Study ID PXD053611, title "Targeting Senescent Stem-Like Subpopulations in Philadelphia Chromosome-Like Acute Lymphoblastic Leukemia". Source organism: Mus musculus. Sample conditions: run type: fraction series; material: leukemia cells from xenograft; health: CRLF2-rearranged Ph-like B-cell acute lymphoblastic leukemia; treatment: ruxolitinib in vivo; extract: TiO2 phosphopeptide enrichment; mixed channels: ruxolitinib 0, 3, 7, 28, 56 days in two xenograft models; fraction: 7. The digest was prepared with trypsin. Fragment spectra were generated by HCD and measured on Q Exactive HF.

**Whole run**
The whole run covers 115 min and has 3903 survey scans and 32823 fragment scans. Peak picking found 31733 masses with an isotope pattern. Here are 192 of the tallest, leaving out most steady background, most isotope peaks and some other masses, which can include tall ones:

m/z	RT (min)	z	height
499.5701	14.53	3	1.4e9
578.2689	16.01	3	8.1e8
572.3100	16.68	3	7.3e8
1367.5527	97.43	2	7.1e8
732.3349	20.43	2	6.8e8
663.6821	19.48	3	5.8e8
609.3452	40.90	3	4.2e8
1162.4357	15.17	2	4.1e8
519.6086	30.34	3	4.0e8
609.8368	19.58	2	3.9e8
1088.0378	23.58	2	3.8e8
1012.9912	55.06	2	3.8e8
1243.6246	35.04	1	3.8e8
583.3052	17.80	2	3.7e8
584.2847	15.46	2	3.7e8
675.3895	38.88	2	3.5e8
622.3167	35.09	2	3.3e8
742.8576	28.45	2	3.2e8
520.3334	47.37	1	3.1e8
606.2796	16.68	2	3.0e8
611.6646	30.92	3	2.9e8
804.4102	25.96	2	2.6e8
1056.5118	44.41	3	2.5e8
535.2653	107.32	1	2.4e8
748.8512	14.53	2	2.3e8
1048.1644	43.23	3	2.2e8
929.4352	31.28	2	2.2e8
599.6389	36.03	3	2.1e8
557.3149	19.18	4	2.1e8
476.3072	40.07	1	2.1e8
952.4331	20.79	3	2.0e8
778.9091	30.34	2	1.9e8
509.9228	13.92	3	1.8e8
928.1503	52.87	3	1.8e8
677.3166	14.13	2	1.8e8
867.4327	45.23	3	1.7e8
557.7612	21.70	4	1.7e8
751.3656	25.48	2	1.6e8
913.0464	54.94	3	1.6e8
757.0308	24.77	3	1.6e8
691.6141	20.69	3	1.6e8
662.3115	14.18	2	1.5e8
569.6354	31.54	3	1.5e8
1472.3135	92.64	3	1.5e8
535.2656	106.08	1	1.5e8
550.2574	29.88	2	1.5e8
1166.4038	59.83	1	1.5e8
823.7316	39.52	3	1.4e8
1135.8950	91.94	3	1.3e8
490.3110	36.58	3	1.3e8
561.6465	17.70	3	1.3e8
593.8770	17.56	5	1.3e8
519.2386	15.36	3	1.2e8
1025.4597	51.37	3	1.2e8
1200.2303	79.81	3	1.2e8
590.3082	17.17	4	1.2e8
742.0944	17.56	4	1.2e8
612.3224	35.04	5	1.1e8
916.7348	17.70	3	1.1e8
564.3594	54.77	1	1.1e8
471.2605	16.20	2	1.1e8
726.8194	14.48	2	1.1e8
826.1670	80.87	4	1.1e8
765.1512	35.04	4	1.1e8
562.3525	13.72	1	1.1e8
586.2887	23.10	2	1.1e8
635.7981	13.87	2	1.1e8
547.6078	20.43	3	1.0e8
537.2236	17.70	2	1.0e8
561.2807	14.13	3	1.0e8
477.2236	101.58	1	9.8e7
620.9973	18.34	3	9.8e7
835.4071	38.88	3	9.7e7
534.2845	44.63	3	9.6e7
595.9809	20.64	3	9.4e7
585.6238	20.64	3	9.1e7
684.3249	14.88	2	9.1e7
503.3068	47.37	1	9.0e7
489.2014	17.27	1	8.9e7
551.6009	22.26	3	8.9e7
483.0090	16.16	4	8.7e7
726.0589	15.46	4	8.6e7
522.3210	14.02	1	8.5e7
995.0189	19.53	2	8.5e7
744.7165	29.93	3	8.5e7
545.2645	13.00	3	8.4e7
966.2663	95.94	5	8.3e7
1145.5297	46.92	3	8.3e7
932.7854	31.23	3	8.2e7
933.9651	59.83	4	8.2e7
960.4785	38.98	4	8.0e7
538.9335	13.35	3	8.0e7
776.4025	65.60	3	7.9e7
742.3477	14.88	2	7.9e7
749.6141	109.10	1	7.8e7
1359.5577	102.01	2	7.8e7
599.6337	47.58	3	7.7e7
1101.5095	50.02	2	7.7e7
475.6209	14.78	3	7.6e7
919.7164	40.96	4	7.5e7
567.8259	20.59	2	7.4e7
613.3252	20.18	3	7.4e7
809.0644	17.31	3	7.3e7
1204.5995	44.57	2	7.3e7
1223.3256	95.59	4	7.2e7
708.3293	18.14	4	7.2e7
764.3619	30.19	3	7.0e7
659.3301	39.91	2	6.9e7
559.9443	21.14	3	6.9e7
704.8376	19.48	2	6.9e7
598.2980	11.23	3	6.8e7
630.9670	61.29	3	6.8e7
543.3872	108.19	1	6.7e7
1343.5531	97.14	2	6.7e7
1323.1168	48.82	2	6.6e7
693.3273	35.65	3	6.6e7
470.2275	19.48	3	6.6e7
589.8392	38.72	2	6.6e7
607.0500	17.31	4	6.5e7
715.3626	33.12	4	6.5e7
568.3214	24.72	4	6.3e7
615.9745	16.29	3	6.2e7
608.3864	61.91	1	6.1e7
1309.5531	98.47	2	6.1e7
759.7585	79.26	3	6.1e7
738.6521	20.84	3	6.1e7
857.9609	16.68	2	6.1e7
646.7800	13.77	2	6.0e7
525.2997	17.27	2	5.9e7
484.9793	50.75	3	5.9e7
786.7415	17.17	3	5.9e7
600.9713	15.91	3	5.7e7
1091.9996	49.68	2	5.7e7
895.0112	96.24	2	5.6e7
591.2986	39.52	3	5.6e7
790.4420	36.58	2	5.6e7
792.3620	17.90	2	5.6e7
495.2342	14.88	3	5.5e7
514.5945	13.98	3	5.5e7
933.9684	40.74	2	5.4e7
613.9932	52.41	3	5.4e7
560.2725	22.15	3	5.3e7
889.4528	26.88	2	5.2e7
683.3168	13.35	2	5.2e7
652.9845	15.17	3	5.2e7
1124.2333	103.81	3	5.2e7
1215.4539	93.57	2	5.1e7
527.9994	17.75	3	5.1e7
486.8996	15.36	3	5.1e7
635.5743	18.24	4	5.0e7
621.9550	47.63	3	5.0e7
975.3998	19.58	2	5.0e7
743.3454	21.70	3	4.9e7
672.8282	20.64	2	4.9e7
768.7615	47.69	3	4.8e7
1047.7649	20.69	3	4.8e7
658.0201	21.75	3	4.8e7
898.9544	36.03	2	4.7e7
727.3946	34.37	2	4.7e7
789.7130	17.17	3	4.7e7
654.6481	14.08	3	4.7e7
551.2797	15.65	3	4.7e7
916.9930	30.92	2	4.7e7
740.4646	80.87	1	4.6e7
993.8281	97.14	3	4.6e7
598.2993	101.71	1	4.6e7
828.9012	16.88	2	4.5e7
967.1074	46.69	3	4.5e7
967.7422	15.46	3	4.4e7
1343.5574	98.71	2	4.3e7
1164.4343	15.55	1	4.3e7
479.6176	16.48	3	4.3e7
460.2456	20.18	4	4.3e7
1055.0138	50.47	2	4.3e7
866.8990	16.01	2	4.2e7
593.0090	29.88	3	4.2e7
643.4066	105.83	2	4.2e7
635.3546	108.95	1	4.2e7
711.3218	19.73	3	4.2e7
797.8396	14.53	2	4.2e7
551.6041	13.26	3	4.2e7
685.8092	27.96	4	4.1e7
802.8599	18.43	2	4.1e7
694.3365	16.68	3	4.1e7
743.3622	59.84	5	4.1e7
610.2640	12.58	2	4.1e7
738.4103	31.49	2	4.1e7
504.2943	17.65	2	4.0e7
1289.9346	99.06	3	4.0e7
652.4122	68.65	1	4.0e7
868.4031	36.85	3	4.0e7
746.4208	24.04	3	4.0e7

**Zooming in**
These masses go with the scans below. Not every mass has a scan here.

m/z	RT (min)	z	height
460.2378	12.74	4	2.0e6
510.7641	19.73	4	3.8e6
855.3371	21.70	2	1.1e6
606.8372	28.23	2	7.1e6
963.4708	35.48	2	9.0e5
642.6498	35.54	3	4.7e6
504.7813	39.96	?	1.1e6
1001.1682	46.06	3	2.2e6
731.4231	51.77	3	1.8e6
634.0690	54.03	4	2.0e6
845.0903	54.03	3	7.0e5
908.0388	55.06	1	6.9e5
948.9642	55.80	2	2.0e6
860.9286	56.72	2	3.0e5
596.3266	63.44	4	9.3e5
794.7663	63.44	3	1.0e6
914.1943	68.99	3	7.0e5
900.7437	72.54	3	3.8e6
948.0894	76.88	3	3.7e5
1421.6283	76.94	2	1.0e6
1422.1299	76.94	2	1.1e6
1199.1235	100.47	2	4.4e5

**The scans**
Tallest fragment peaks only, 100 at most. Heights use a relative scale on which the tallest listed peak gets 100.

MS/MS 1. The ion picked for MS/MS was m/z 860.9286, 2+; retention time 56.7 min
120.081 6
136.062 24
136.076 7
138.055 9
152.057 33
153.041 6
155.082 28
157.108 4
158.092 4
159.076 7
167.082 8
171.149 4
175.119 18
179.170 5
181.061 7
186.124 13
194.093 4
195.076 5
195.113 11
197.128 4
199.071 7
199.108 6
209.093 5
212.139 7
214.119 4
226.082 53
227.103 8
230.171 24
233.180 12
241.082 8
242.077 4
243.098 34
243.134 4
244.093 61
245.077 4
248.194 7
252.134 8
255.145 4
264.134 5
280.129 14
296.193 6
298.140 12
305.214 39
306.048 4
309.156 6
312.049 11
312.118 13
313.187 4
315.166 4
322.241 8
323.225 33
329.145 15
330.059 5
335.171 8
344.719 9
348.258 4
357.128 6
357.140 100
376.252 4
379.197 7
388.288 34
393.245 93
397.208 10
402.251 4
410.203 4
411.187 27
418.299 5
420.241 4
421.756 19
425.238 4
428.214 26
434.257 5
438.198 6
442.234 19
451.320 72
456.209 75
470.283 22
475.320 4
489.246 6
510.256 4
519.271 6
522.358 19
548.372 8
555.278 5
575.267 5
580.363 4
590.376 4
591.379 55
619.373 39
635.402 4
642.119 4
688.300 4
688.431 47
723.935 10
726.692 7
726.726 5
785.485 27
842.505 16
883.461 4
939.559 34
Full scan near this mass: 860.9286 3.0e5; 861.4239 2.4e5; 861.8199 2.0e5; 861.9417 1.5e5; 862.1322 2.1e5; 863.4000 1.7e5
Putative IDs:
- [+42.0106]-AENVVEPGPPS[+79.9663]AK[+304.2071]	confident, 99%
Interpreted peaks:
b_2	243.098
internal PGP	252.134
cleaved tag	305.214
internal NVV	313.187
a_3	329.145
b_3	357.140
y_6-H3PO4²⁺	421.756
internal VVEP	425.238
a_4	428.214
b_4-H2O	438.198
y_1	451.320
b_4	456.209
y_7-H3PO4²⁺	470.283
y_7²⁺	519.271
y_2	522.358
b_5	555.278
y_3-H3PO4	591.379
y_4-H3PO4	688.431
y_5-H3PO4	785.485
y_6-H3PO4	842.505
y_5	883.461
y_7-H3PO4	939.559

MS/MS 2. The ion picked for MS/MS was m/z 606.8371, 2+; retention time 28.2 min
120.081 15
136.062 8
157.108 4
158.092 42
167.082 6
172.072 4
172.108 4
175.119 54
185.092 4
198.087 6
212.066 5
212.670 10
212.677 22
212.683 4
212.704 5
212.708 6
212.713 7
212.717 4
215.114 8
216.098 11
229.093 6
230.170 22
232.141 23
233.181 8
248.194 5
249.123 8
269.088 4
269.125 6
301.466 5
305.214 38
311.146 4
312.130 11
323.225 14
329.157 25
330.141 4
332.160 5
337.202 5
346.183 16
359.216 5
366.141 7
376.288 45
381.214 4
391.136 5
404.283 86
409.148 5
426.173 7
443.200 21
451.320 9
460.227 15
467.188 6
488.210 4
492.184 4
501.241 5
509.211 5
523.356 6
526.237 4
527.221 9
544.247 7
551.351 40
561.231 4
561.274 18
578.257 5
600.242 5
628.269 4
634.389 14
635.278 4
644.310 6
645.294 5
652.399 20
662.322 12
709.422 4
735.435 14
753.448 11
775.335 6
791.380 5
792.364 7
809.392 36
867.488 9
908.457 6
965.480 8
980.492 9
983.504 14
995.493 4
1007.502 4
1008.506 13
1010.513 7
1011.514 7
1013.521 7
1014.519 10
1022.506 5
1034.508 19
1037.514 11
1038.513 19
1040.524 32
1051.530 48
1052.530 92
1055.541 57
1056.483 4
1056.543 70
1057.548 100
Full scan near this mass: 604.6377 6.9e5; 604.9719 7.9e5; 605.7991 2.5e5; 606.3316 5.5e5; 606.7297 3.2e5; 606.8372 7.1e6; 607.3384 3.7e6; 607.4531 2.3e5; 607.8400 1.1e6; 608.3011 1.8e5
Putative IDs:
- [+304.2071]-VFTTNNGR	confident, 99%
Interpreted peaks:
imm. F	120.081
y_1-H2O	157.108
y_1-NH3	158.092
y_1	175.119
y_2-NH3	215.114
y_2	232.141
cleaved tag	305.214
internal TNN-H2O	312.130
y_3-NH3	329.157
internal TNN	330.141
y_3	346.183
a_1	376.288
b_1	404.283
y_4-NH3	443.200
y_4	460.227
a_2	523.356
y_5-NH3	544.247
b_2	551.351
y_5	561.274
b_3-H2O	634.389
y_6-H2O	644.310
y_6-NH3	645.294
b_3	652.399
y_6	662.322
b_4-H2O	735.435
b_4	753.448
y_7-H2O	791.380
y_7-NH3	792.364
y_7	809.392
b_5	867.488

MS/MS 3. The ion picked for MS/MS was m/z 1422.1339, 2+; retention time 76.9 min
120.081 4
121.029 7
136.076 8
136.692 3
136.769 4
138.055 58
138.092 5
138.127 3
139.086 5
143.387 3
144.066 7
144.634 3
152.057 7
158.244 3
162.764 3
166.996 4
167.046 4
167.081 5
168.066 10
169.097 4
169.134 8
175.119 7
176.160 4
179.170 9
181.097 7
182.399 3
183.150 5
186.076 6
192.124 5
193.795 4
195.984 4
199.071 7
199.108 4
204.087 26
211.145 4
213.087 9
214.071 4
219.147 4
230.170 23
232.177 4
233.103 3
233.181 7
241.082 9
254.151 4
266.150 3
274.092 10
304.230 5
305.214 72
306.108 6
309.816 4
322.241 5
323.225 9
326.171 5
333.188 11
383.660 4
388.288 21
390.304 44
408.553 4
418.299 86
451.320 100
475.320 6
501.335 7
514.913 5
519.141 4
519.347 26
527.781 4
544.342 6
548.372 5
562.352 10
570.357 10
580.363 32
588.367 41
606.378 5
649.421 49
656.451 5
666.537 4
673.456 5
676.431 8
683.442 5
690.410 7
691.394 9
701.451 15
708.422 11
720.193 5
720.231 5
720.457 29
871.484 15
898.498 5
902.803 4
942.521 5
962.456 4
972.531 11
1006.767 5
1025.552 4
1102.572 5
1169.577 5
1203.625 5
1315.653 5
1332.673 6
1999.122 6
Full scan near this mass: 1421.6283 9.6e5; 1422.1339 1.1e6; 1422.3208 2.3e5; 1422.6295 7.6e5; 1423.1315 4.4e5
Putative IDs:
- [+304.2071]-LTSIGS[+79.9663]DEDEET[+79.9663]ETYQEK[+304.2071] via the M+1 peak	tentative, 60%
- [+304.2071]-LTS[+79.9663]IGS[+79.9663]DEDEETETYQEK[+304.2071] via the M+1 peak	doubtful, 20%
- [+304.2071]-LTS[+79.9663]IGSDEDEET[+79.9663]ETYQEK[+304.2071] via the M+1 peak	doubtful, 10%
Interpreted peaks for the leading candidate:
imm. Y	136.076
cleaved tag	305.214
a_1	390.304
b_1	418.299
y_1	451.320
b_2-H2O	501.335
b_2	519.347
y_2-H2O	562.352
y_2	580.363
b_3-H2O	588.367
b_3	606.378
y_3-H2O	690.410
y_3-NH3	691.394
b_4-H2O	701.451
y_3	708.422
y_4	871.484
y_5	972.531

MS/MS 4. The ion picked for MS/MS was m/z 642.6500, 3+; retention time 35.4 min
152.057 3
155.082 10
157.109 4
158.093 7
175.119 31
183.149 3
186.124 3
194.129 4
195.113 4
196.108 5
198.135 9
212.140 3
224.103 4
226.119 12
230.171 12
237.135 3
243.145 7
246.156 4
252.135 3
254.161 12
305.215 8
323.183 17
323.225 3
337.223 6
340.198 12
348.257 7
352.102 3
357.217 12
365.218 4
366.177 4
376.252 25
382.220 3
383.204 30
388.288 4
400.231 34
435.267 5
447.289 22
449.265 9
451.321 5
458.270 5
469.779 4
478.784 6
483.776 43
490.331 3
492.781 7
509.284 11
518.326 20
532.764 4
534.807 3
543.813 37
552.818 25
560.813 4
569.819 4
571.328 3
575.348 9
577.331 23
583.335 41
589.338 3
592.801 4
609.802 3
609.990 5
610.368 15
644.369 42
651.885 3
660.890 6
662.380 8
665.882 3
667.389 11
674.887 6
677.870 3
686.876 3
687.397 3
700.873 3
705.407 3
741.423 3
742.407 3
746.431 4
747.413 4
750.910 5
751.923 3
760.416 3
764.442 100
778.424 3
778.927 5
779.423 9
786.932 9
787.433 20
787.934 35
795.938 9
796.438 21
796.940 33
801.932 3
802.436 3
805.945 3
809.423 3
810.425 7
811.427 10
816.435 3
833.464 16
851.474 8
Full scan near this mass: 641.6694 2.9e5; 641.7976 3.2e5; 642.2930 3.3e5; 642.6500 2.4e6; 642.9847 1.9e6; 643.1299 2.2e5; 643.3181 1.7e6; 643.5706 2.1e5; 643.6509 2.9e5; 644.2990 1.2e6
Putative IDs:
- [+304.2071]-AAAGS[+79.9663]PRS[+79.9663]PGPLPGAR	confident, 99%
Interpreted peaks:
internal PG	155.082
y_1-H2O	157.109
y_1-NH3	158.093
y_1	175.119
internal PGA	226.119
y_2	246.156
internal PGP	252.135
internal PR	254.161
cleaved tag	305.215
a_1	348.257
internal PGPL	365.218
b_1	376.252
y_4-H2O	382.220
y_4-NH3	383.204
y_4	400.231
b_2	447.289
b_7-H3PO4²⁺	449.265
a_3	490.331
b_3	518.326
b_8-H3PO4²⁺	532.764
y_11-H3PO4²⁺	543.813
b_4	575.348
y_11²⁺	592.801
b_10-H3PO4²⁺	609.802
precursor-H3PO4³⁺	609.990
y_6	610.368
b_5-H3PO4	644.369
y_7	667.389
b_6-H3PO4	741.423
y_8-NH3	747.413
y_8	764.442
y_9-H3PO4	833.464

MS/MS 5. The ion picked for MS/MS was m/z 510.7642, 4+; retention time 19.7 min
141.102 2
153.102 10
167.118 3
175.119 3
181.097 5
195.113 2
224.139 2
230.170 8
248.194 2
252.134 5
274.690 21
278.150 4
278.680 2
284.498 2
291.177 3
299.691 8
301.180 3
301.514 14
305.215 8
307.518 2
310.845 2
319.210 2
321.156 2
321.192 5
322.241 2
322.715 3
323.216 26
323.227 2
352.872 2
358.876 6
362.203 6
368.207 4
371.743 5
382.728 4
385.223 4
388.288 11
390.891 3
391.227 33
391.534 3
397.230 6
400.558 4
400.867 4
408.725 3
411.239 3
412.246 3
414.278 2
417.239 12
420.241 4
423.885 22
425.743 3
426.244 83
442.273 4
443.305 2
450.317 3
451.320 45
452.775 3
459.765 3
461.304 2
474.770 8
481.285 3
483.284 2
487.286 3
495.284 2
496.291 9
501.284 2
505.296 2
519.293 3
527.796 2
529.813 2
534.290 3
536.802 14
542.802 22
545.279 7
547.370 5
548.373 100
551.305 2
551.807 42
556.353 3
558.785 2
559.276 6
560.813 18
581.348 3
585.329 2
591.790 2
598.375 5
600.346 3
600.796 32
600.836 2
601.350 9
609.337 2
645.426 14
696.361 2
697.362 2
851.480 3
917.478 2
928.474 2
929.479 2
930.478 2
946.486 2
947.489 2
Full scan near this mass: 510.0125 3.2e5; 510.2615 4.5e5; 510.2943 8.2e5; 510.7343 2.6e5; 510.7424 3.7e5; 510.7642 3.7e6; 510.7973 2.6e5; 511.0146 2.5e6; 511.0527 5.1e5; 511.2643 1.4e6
Putative IDs:
- [+304.2071]-HRPS[+79.9663]SPAT[+79.9663]PPPK[+304.2071]	leaning, 70%
- [+304.2071]-HRPSS[+79.9663]PAT[+79.9663]PPPK[+304.2071]	doubtful, 25%
Interpreted peaks for the leading candidate:
internal PP-CO	167.118
internal PP	195.113
y_2²⁺	274.690
b_2-NH3²⁺	291.177
b_2²⁺	299.691
cleaved tag	305.215
y_3²⁺	323.216
y_4²⁺	371.743
b_4-H3PO4²⁺	382.728
a_1	414.278
b_5-H3PO4²⁺	426.244
b_1	442.273
y_1	451.320
b_6-H3PO4²⁺	474.770
y_2	548.373
b_7²⁺	559.276
b_2-NH3	581.348
b_2	598.375
b_8-H3PO4²⁺	600.796
y_3	645.426
b_5-H3PO4	851.480

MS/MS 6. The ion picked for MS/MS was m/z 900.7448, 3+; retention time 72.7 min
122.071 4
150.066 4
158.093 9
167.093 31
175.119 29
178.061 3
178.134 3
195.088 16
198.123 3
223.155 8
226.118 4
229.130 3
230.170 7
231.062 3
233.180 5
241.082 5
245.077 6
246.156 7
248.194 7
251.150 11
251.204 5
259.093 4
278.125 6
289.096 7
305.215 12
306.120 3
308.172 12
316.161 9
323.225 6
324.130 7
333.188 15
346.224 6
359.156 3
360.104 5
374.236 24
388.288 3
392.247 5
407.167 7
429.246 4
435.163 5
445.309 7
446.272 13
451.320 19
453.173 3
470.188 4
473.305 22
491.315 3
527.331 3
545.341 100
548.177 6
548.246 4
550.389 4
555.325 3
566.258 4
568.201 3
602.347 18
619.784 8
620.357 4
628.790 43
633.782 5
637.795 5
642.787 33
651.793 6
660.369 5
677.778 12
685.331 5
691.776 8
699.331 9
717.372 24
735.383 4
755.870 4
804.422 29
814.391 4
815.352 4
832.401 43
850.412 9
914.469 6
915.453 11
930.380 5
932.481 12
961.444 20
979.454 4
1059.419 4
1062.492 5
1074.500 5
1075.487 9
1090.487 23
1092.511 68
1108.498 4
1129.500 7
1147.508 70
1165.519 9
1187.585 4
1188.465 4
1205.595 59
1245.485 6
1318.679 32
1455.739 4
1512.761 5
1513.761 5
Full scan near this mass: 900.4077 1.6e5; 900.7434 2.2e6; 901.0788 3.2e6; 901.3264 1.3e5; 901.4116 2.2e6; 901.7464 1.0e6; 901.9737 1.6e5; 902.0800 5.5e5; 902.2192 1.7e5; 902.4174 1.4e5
Putative IDs:
- [+304.2071]-S[+79.9663]VEDDEEGHLIC[+57.0215]QSGDVLSAR	confident, 99%
Interpreted peaks:
y_1-NH3	158.093
internal GH-CO	167.093
y_1	175.119
internal GH	195.088
internal HL-CO	223.155
y_2-NH3	229.130
internal DD	231.062
internal EE-H2O	241.082
internal ED	245.077
y_2	246.156
internal HL	251.150
internal EE	259.093
internal C[+57.0215]Q	289.096
cleaved tag	305.215
internal EGH-H2O	306.120
internal GHL	308.172
y_3-NH3	316.161
internal EGH	324.130
y_3	333.188
internal SGDV	359.156
internal EDD	360.104
y_4-NH3	429.246
y_4	446.272
internal EEGH	453.173
b_2-H3PO4	473.305
y_5-H2O	527.331
y_5	545.341
b_3-H3PO4	602.347
b_9-H3PO4²⁺	642.787
y_6	660.369
b_9²⁺	691.776
b_10-H3PO4²⁺	699.331
b_4-H3PO4	717.372
b_11-H3PO4²⁺	755.870
y_8	804.422
b_4	815.352
b_5-H3PO4	832.401
y_9-H2O	914.469
y_9-NH3	915.453
b_5	930.380
y_9	932.481
b_6-H3PO4	961.444
b_6	1059.419
y_10-H2O	1074.500
y_10-NH3	1075.487
b_7-H3PO4	1090.487
y_10	1092.511
b_8-H3PO4	1147.508
y_11-H2O	1187.585
b_7	1188.465
y_11	1205.595
b_8	1245.485
y_12	1318.679
y_13	1455.739
y_14	1512.761
y_14 13C	1513.761

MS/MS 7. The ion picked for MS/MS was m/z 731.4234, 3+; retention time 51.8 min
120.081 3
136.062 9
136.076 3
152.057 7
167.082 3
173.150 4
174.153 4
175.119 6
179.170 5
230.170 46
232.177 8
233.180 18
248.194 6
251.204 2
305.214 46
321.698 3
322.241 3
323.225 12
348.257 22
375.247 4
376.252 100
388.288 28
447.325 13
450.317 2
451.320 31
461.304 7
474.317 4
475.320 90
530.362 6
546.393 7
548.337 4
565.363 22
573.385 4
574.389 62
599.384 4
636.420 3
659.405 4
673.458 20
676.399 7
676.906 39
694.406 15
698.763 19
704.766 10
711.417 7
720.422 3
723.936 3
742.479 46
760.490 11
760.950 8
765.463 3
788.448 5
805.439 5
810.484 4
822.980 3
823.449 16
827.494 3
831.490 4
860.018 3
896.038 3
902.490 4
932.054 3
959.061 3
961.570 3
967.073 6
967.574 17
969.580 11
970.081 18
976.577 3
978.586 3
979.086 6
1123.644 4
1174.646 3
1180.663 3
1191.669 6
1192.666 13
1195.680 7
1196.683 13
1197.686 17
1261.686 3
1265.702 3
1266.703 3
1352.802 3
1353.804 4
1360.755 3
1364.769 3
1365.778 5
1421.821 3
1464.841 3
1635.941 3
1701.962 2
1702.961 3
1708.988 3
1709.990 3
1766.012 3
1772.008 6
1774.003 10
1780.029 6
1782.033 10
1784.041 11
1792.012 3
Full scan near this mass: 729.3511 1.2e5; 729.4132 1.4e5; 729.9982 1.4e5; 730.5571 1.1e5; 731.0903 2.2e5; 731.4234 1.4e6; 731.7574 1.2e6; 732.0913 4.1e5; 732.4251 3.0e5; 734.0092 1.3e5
Putative IDs:
- [+304.2071]-AVVVS[+79.9663]PK[+304.2071]EENK[+304.2071]	confident, 99%
Interpreted peaks:
cleaved tag	305.214
a_1	348.257
b_1	376.252
a_2	447.325
y_1	451.320
b_2	475.320
internal PK[+304.2071]	530.362
a_3	546.393
y_2-NH3	548.337
y_2	565.363
b_3	574.389
b_7-H3PO4²⁺	636.420
internal PK[+304.2071]E	659.405
b_4	673.458
y_3-H2O	676.399
y_6²⁺	676.906
y_3	694.406
precursor-H3PO4³⁺	698.763
y_7-H3PO4²⁺	711.417
b_5-H3PO4	742.479
y_8-H3PO4²⁺	760.950
b_9-H3PO4²⁺	765.463
internal PK[+304.2071]EE	788.448
y_4-H2O	805.439
y_9-H3PO4²⁺	810.484
y_4	823.449
y_10-H3PO4²⁺	860.018
internal PK[+304.2071]EEN	902.490
y_6	1352.802
y_6 13C	1353.804
y_7-H3PO4	1421.821

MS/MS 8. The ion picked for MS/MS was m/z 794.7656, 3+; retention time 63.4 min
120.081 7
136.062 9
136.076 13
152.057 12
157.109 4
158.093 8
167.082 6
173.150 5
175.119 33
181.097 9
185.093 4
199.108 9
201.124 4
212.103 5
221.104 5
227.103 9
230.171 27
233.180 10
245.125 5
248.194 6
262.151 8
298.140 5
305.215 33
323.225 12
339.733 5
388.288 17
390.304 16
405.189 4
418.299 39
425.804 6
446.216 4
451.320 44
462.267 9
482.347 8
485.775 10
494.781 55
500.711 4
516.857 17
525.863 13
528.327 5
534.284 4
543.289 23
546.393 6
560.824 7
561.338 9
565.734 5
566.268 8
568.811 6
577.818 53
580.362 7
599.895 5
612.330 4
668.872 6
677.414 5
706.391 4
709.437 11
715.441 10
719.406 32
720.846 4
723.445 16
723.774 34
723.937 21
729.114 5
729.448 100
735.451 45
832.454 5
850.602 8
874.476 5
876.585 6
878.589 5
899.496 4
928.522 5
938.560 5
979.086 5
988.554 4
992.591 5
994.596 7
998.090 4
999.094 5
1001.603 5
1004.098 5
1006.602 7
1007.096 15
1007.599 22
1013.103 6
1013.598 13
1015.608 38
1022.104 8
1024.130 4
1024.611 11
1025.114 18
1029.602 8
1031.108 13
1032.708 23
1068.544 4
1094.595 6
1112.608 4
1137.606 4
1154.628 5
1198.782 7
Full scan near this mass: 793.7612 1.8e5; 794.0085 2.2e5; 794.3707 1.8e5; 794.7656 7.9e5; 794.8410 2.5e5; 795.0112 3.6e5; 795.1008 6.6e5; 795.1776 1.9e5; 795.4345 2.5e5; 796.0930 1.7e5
Putative IDs:
- [+304.2071]-LK[+304.2071]LS[+79.9663]PS[+79.9663]PSSRVTVSR	confident, 99%
Interpreted peaks:
y_1-H2O	157.109
y_1-NH3	158.093
y_1	175.119
y_2-NH3	245.125
y_2	262.151
cleaved tag	305.215
a_1	390.304
b_1	418.299
b_2²⁺	425.804
y_4	462.267
b_3²⁺	482.347
y_9-H2O²⁺	485.775
y_9²⁺	494.781
b_4-H3PO4²⁺	516.857
y_5	561.338
y_11-H3PO4²⁺	577.818
b_2	850.602
y_8-NH3	874.476
y_9	988.554
b_4-H3PO4	1032.708
y_11-H3PO4	1154.628

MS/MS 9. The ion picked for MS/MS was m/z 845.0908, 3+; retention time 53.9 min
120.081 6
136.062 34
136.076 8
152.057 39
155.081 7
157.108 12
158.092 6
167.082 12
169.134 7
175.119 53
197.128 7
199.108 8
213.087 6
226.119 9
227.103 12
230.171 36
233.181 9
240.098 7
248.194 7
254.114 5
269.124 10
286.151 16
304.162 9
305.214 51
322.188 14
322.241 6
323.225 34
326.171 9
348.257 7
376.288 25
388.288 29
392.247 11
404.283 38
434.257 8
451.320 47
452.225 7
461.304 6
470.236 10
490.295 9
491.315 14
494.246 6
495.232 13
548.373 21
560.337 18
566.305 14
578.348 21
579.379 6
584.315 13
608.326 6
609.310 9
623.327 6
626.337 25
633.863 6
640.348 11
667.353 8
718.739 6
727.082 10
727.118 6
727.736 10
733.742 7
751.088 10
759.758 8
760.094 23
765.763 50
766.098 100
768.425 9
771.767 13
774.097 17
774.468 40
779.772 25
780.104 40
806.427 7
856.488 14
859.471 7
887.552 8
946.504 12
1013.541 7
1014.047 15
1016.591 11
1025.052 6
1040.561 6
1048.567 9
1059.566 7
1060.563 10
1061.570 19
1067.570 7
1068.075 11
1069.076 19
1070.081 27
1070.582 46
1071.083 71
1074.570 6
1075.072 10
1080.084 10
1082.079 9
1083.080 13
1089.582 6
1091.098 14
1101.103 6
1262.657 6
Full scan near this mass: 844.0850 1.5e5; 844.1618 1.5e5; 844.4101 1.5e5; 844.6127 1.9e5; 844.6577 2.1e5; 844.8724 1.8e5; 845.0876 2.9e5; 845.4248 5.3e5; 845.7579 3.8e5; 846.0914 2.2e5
Putative IDs:
- [+304.2071]-VSSPVLETVQQRT[+79.9663]PS[+79.9663]RER	fairly confident, 85%
- [+304.2071]-VSSPVLET[+79.9663]VQQRTPS[+79.9663]RER	doubtful, 10%
Interpreted peaks for the leading candidate:
y_1-H2O	157.108
y_1-NH3	158.092
y_1	175.119
y_2-H2O	286.151
y_2	304.162
cleaved tag	305.214
a_1	376.288
b_1	404.283
b_2	491.315
b_3-H2O	560.337
b_3	578.348
y_5-H3PO4	626.337
b_5	774.468
b_13-H3PO4²⁺	856.488
b_6	887.552
b_7	1016.591

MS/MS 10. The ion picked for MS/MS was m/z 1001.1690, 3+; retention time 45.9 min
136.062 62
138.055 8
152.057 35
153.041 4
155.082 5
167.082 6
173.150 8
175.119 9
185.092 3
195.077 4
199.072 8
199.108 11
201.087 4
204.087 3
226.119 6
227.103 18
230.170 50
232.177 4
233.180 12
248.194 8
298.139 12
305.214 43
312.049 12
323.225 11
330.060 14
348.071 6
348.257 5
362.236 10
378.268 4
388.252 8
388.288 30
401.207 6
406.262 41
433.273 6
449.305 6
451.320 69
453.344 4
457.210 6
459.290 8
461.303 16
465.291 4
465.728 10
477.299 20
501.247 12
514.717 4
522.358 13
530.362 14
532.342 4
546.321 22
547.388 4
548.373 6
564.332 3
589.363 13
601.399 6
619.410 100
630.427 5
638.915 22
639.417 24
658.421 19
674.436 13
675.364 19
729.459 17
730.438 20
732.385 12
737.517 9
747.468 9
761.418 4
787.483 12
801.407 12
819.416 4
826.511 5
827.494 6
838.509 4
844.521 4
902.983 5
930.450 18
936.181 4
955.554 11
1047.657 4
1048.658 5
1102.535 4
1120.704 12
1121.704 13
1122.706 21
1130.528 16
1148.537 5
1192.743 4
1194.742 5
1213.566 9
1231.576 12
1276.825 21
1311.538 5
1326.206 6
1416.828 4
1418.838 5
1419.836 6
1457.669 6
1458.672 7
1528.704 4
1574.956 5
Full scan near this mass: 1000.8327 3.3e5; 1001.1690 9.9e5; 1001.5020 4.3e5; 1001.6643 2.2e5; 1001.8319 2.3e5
Putative IDs:
- [+304.2071]-TAS[+79.9663]EGSEAET[+79.9663]PEAPK[+304.2071]QPAK[+304.2071] via the M+1 peak	leaning, 65%
- [+304.2071]-TASEGS[+79.9663]EAET[+79.9663]PEAPK[+304.2071]QPAK[+304.2071] via the M+1 peak	doubtful, 25%
Interpreted peaks for the leading candidate:
internal PEA	298.139
cleaved tag	305.214
a_1	378.268
b_1	406.262
a_2	449.305
y_1	451.320
b_2-H2O	459.290
b_2	477.299
y_2	522.358
b_3-H3PO4	546.321
y_3-H2O	601.399
y_3	619.410
y_6²⁺	638.915
y_6²⁺ 13C	639.417
internal PK[+304.2071]Q	658.421
y_7²⁺	674.436
b_4-H3PO4	675.364
y_4-H2O	729.459
y_4-NH3	730.438
b_5-H3PO4	732.385
y_4	747.468
y_9²⁺	787.483
b_6-H3PO4	819.416
internal PK[+304.2071]QPA	826.511
internal PEAPK[+304.2071]	827.494
internal PEAPK[+304.2071]Q	955.554
b_9-H3PO4	1148.537
y_6	1276.825

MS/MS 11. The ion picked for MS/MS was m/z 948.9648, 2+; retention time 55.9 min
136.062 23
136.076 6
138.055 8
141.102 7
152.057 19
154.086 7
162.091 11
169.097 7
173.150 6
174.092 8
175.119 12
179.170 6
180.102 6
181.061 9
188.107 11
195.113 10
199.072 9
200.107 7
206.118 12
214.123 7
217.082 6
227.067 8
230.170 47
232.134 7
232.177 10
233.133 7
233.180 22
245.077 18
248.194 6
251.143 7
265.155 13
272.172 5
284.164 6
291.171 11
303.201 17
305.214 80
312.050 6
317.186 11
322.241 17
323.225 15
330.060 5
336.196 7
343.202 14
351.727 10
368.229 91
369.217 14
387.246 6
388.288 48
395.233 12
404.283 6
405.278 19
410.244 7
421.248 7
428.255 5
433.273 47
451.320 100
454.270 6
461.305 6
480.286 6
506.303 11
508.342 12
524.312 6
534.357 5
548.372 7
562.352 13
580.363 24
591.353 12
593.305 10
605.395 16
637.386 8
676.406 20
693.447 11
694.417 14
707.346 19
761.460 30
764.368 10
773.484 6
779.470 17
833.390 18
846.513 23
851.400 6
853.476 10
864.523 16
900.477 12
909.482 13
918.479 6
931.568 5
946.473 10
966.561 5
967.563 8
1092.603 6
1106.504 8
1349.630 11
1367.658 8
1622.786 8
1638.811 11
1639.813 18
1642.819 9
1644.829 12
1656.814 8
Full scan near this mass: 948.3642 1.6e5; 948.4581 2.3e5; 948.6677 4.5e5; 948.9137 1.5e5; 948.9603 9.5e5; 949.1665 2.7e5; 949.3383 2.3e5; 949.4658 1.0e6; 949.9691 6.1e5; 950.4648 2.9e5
Putative IDs:
- [+304.2071]-QC[+57.0215]NGS[+79.9663]LC[+57.0215]LEK[+304.2071]	confident, 99%
Interpreted peaks:
cleaved tag	305.214
a_1	405.278
b_1	433.273
y_1	451.320
y_2-H2O	562.352
y_2	580.363
b_2	593.305
y_3	693.447
b_3	707.346
b_4	764.368
b_5-H3PO4	833.390
y_4	853.476
b_6-H3PO4	946.473
y_5	966.561
y_7-H3PO4	1092.603
b_7-H3PO4	1106.504

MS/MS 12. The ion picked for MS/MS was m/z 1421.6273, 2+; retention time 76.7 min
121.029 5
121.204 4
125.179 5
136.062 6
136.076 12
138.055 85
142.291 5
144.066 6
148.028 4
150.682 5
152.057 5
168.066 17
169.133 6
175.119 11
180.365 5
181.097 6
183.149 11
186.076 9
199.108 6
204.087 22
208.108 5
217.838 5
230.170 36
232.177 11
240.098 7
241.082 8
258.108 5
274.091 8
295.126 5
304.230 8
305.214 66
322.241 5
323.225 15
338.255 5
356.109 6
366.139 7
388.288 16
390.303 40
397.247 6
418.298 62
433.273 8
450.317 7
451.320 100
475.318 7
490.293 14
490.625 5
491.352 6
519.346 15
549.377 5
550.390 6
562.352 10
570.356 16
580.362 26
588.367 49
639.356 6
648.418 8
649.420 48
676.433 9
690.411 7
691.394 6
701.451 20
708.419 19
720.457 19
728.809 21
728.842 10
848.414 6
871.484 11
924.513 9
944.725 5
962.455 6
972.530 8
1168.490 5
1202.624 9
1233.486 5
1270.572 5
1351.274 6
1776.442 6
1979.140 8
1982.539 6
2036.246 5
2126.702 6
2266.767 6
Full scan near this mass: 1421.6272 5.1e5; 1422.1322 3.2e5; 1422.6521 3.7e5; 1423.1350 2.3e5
Putative IDs:
- [+304.2071]-LTS[+79.9663]IGS[+79.9663]DEDEETETYQEK[+304.2071]	confident, 98%
Interpreted peaks:
imm. Y	136.076
cleaved tag	305.214
a_1	390.303
b_1	418.298
y_1	451.320
a_2	491.352
b_2	519.346
y_2-H2O	562.352
y_2	580.362
b_3-H3PO4	588.367
y_3-H2O	690.411
y_3-NH3	691.394
b_4-H3PO4	701.451
y_3	708.419
y_4	871.484
y_5	972.530
y_7	1202.624

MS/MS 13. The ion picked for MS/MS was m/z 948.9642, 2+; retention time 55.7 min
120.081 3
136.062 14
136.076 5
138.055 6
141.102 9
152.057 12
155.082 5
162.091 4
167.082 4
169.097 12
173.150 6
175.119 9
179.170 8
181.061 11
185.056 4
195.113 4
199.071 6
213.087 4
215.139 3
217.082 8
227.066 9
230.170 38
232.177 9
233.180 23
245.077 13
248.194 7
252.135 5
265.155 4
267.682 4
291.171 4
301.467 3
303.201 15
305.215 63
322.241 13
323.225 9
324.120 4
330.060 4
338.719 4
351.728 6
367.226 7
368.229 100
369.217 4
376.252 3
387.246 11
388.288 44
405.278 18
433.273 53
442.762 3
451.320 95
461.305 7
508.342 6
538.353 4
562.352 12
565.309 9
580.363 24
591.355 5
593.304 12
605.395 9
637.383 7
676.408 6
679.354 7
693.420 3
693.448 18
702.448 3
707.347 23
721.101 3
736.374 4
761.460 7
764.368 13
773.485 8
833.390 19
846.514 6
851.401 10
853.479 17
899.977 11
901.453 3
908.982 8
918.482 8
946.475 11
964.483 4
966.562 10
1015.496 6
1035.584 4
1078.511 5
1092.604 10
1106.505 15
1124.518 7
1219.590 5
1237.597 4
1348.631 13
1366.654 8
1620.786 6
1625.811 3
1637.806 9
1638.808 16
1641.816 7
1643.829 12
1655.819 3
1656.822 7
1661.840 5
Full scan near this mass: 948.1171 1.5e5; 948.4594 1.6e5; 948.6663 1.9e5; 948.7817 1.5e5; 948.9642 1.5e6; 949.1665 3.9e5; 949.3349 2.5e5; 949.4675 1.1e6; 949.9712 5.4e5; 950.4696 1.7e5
Same precursor as scan 11 and at about the same time. Recurring here: scan 11's b_2, b_3, b_4, y_1, y_2, y_3, y_4 and y_5.
Putative IDs:
- [+304.2071]-QC[+57.0215]NGS[+79.9663]LC[+57.0215]LEK[+304.2071]	confident, 99%
Interpreted peaks:
cleaved tag	305.215
a_1	405.278
b_1	433.273
y_1	451.320
y_2-H2O	562.352
a_2	565.309
y_2	580.363
b_2	593.304
a_3	679.354
y_3	693.448
b_3	707.347
a_4	736.374
b_4	764.368
b_5-H3PO4	833.390
y_4	853.479
precursor-H3PO4²⁺	899.977
b_6-H3PO4	946.475
y_5	966.562
y_6-H3PO4	1035.584
y_7-H3PO4	1092.604
b_7-H3PO4	1106.505
b_8-H3PO4	1219.590
b_9-H3PO4	1348.631

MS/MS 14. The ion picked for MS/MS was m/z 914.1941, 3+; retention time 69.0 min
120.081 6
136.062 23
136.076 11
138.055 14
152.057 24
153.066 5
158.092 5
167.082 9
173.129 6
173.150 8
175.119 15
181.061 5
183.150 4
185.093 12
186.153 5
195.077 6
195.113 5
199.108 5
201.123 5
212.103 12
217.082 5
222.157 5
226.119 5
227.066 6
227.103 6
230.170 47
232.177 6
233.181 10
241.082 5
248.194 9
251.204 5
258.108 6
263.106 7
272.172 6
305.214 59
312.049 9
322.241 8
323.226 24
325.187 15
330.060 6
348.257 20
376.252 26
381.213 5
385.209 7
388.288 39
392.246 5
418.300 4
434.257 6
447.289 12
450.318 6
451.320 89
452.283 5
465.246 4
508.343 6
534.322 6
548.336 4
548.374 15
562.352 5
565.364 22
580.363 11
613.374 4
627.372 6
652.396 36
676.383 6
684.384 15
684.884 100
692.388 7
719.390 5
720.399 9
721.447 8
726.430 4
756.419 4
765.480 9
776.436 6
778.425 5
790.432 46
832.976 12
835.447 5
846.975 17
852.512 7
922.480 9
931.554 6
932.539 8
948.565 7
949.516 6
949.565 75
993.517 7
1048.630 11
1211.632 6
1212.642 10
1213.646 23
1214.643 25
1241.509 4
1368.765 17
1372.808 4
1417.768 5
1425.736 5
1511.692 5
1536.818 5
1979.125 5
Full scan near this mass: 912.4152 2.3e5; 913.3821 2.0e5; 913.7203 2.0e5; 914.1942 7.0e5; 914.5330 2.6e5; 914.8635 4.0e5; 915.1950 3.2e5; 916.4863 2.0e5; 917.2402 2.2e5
Putative IDs:
- [+304.2071]-AASGTK[+304.2071]EDPNLVPSISNK[+304.2071]	confident, 99%
Interpreted peaks:
internal PS-H2O	167.082
internal SI-CO	173.129
internal PS	185.093
internal SI	201.123
internal PN	212.103
cleaved tag	305.214
internal PNL	325.187
a_1	348.257
b_1	376.252
internal PSIS	385.209
b_2	447.289
y_1	451.320
b_3	534.322
y_2-NH3	548.336
internal K[+304.2071]E	562.352
y_2	565.364
b_7²⁺	627.372
y_3	652.396
b_8²⁺	684.884
b_5	692.388
y_4	765.480
internal TK[+304.2071]ED	778.425
b_10²⁺	790.432
b_11²⁺	846.975
y_5	852.512
y_6-H2O	931.554
y_6-NH3	932.539
y_6	949.565
y_7	1048.630
b_8	1368.765
y_10	1372.808

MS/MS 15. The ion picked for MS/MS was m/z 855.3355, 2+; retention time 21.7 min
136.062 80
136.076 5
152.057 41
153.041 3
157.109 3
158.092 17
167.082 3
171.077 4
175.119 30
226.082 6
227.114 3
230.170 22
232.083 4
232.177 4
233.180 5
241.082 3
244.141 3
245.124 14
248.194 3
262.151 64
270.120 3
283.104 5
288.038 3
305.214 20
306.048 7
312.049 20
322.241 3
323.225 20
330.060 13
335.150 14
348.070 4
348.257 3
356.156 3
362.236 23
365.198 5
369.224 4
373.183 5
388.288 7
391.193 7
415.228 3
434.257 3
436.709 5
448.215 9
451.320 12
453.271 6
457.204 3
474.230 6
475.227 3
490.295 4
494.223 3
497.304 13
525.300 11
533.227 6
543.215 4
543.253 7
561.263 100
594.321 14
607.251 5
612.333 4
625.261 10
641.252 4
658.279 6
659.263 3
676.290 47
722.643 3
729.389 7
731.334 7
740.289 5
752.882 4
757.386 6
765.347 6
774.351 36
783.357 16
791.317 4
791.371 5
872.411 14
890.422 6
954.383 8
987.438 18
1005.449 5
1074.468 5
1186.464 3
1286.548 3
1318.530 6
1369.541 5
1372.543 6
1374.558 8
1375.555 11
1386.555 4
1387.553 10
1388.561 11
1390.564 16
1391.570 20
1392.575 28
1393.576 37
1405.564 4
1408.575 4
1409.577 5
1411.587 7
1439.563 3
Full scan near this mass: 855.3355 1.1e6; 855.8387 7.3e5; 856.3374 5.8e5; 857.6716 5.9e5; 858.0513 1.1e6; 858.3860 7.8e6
Putative IDs:
- [+304.2071]-GYS[+79.9663]YDDSM[+15.9949]ESR	confident, 99%
Interpreted peaks:
imm. Y	136.076
y_1-H2O	157.109
y_1-NH3	158.092
y_1	175.119
y_2-H2O	244.141
y_2-NH3	245.124
y_2	262.151
cleaved tag	305.214
b_1	362.236
y_3-H2O	373.183
y_3	391.193
y_4-CH4SO	474.230
a_2	497.304
b_2	525.300
y_5-CH4SO	561.263
b_3-H3PO4	594.321
y_5-H2O	607.251
y_5	625.261
y_6-CH4SO	676.290
y_6	740.289
b_4-H3PO4	757.386
y_7-CH4SO	791.317
b_5-H3PO4	872.411
y_8-CH4SO	954.383
b_6-H3PO4	987.438
b_7-H3PO4	1074.468

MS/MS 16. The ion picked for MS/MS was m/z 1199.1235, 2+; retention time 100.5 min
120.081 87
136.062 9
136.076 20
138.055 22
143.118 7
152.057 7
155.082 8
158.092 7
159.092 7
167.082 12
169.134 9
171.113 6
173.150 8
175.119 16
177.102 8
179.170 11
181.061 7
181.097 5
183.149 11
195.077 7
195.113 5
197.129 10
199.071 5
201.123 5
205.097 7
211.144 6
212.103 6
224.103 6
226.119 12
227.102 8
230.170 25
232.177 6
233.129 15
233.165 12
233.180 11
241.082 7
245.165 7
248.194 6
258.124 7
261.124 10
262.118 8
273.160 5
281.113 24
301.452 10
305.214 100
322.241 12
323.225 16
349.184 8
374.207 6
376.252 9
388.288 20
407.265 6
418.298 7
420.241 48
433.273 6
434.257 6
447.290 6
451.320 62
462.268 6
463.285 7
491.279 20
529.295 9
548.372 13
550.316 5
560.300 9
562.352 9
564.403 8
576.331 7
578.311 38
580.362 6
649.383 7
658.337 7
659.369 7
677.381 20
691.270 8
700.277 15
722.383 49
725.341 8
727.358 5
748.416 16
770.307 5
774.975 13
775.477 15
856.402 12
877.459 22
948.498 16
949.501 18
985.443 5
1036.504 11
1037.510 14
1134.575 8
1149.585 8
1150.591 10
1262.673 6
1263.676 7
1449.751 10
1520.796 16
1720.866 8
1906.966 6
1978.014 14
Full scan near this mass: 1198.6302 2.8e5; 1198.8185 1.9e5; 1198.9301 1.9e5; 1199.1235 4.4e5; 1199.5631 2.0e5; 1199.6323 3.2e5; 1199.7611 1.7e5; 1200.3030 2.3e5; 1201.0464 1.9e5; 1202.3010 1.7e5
Putative IDs:
- [+304.2071]-DASVAEAWLLGQ[+0.9840]EPYLSSR	tentative, 45%
- [+304.2071]-DASVAEAWLLGQEPYLSSR via the M+1 peak	doubtful, 25%
Interpreted peaks for the leading candidate:
imm. Y	136.076
y_1-NH3	158.092
imm. W	159.092
y_1	175.119
cleaved tag	305.214
y_3	349.184
internal PYL	374.207
b_1	420.241
y_4	462.268
a_2	463.285
b_2	491.279
a_3	550.316
b_3-H2O	560.300
b_3	578.311
a_4	649.383
b_4-H2O	659.369
b_4	677.381
y_6	722.383
b_5	748.416
b_6	877.459
b_7	948.498
b_7 13C	949.501
b_8	1134.575
y_10	1150.591
y_11	1263.676
y_12	1449.751
y_13	1520.796
y_15	1720.866
y_17	1906.966
y_18	1978.014

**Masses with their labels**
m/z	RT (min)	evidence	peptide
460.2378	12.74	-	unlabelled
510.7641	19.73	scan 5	[+304.2071]-HRPS[+79.9663]SPAT[+79.9663]PPPK[+304.2071] (site uncertain)
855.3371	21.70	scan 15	[+304.2071]-GYS[+79.9663]YDDSM[+15.9949]ESR
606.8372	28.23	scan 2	[+304.2071]-VFTTNNGR
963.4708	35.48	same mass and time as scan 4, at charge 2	[+304.2071]-AAAGS[+79.9663]PRS[+79.9663]PGPLPGAR
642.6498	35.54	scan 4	[+304.2071]-AAAGS[+79.9663]PRS[+79.9663]PGPLPGAR
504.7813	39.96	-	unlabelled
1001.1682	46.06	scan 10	[+304.2071]-TAS[+79.9663]EGSEAET[+79.9663]PEAPK[+304.2071]QPAK[+304.2071] via the M+1 peak (site uncertain)
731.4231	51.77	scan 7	[+304.2071]-AVVVS[+79.9663]PK[+304.2071]EENK[+304.2071]
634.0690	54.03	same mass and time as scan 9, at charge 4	[+304.2071]-VSSPVLETVQQRT[+79.9663]PS[+79.9663]RER (site uncertain)
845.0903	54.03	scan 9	[+304.2071]-VSSPVLETVQQRT[+79.9663]PS[+79.9663]RER (site uncertain)
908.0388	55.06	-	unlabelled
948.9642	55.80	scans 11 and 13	[+304.2071]-QC[+57.0215]NGS[+79.9663]LC[+57.0215]LEK[+304.2071]
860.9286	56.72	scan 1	[+42.0106]-AENVVEPGPPS[+79.9663]AK[+304.2071]
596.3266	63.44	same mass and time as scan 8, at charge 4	[+304.2071]-LK[+304.2071]LS[+79.9663]PS[+79.9663]PSSRVTVSR
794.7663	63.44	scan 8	[+304.2071]-LK[+304.2071]LS[+79.9663]PS[+79.9663]PSSRVTVSR
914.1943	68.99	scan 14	[+304.2071]-AASGTK[+304.2071]EDPNLVPSISNK[+304.2071]
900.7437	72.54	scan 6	[+304.2071]-S[+79.9663]VEDDEEGHLIC[+57.0215]QSGDVLSAR
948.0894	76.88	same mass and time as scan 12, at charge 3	[+304.2071]-LTS[+79.9663]IGS[+79.9663]DEDEETETYQEK[+304.2071]
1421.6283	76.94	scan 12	[+304.2071]-LTS[+79.9663]IGS[+79.9663]DEDEETETYQEK[+304.2071]
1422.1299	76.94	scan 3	[+304.2071]-LTSIGS[+79.9663]DEDEET[+79.9663]ETYQEK[+304.2071] via the M+1 peak (site uncertain)
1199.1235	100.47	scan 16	[+304.2071]-DASVAEAWLLGQ[+0.9840]EPYLSSR (only a guess)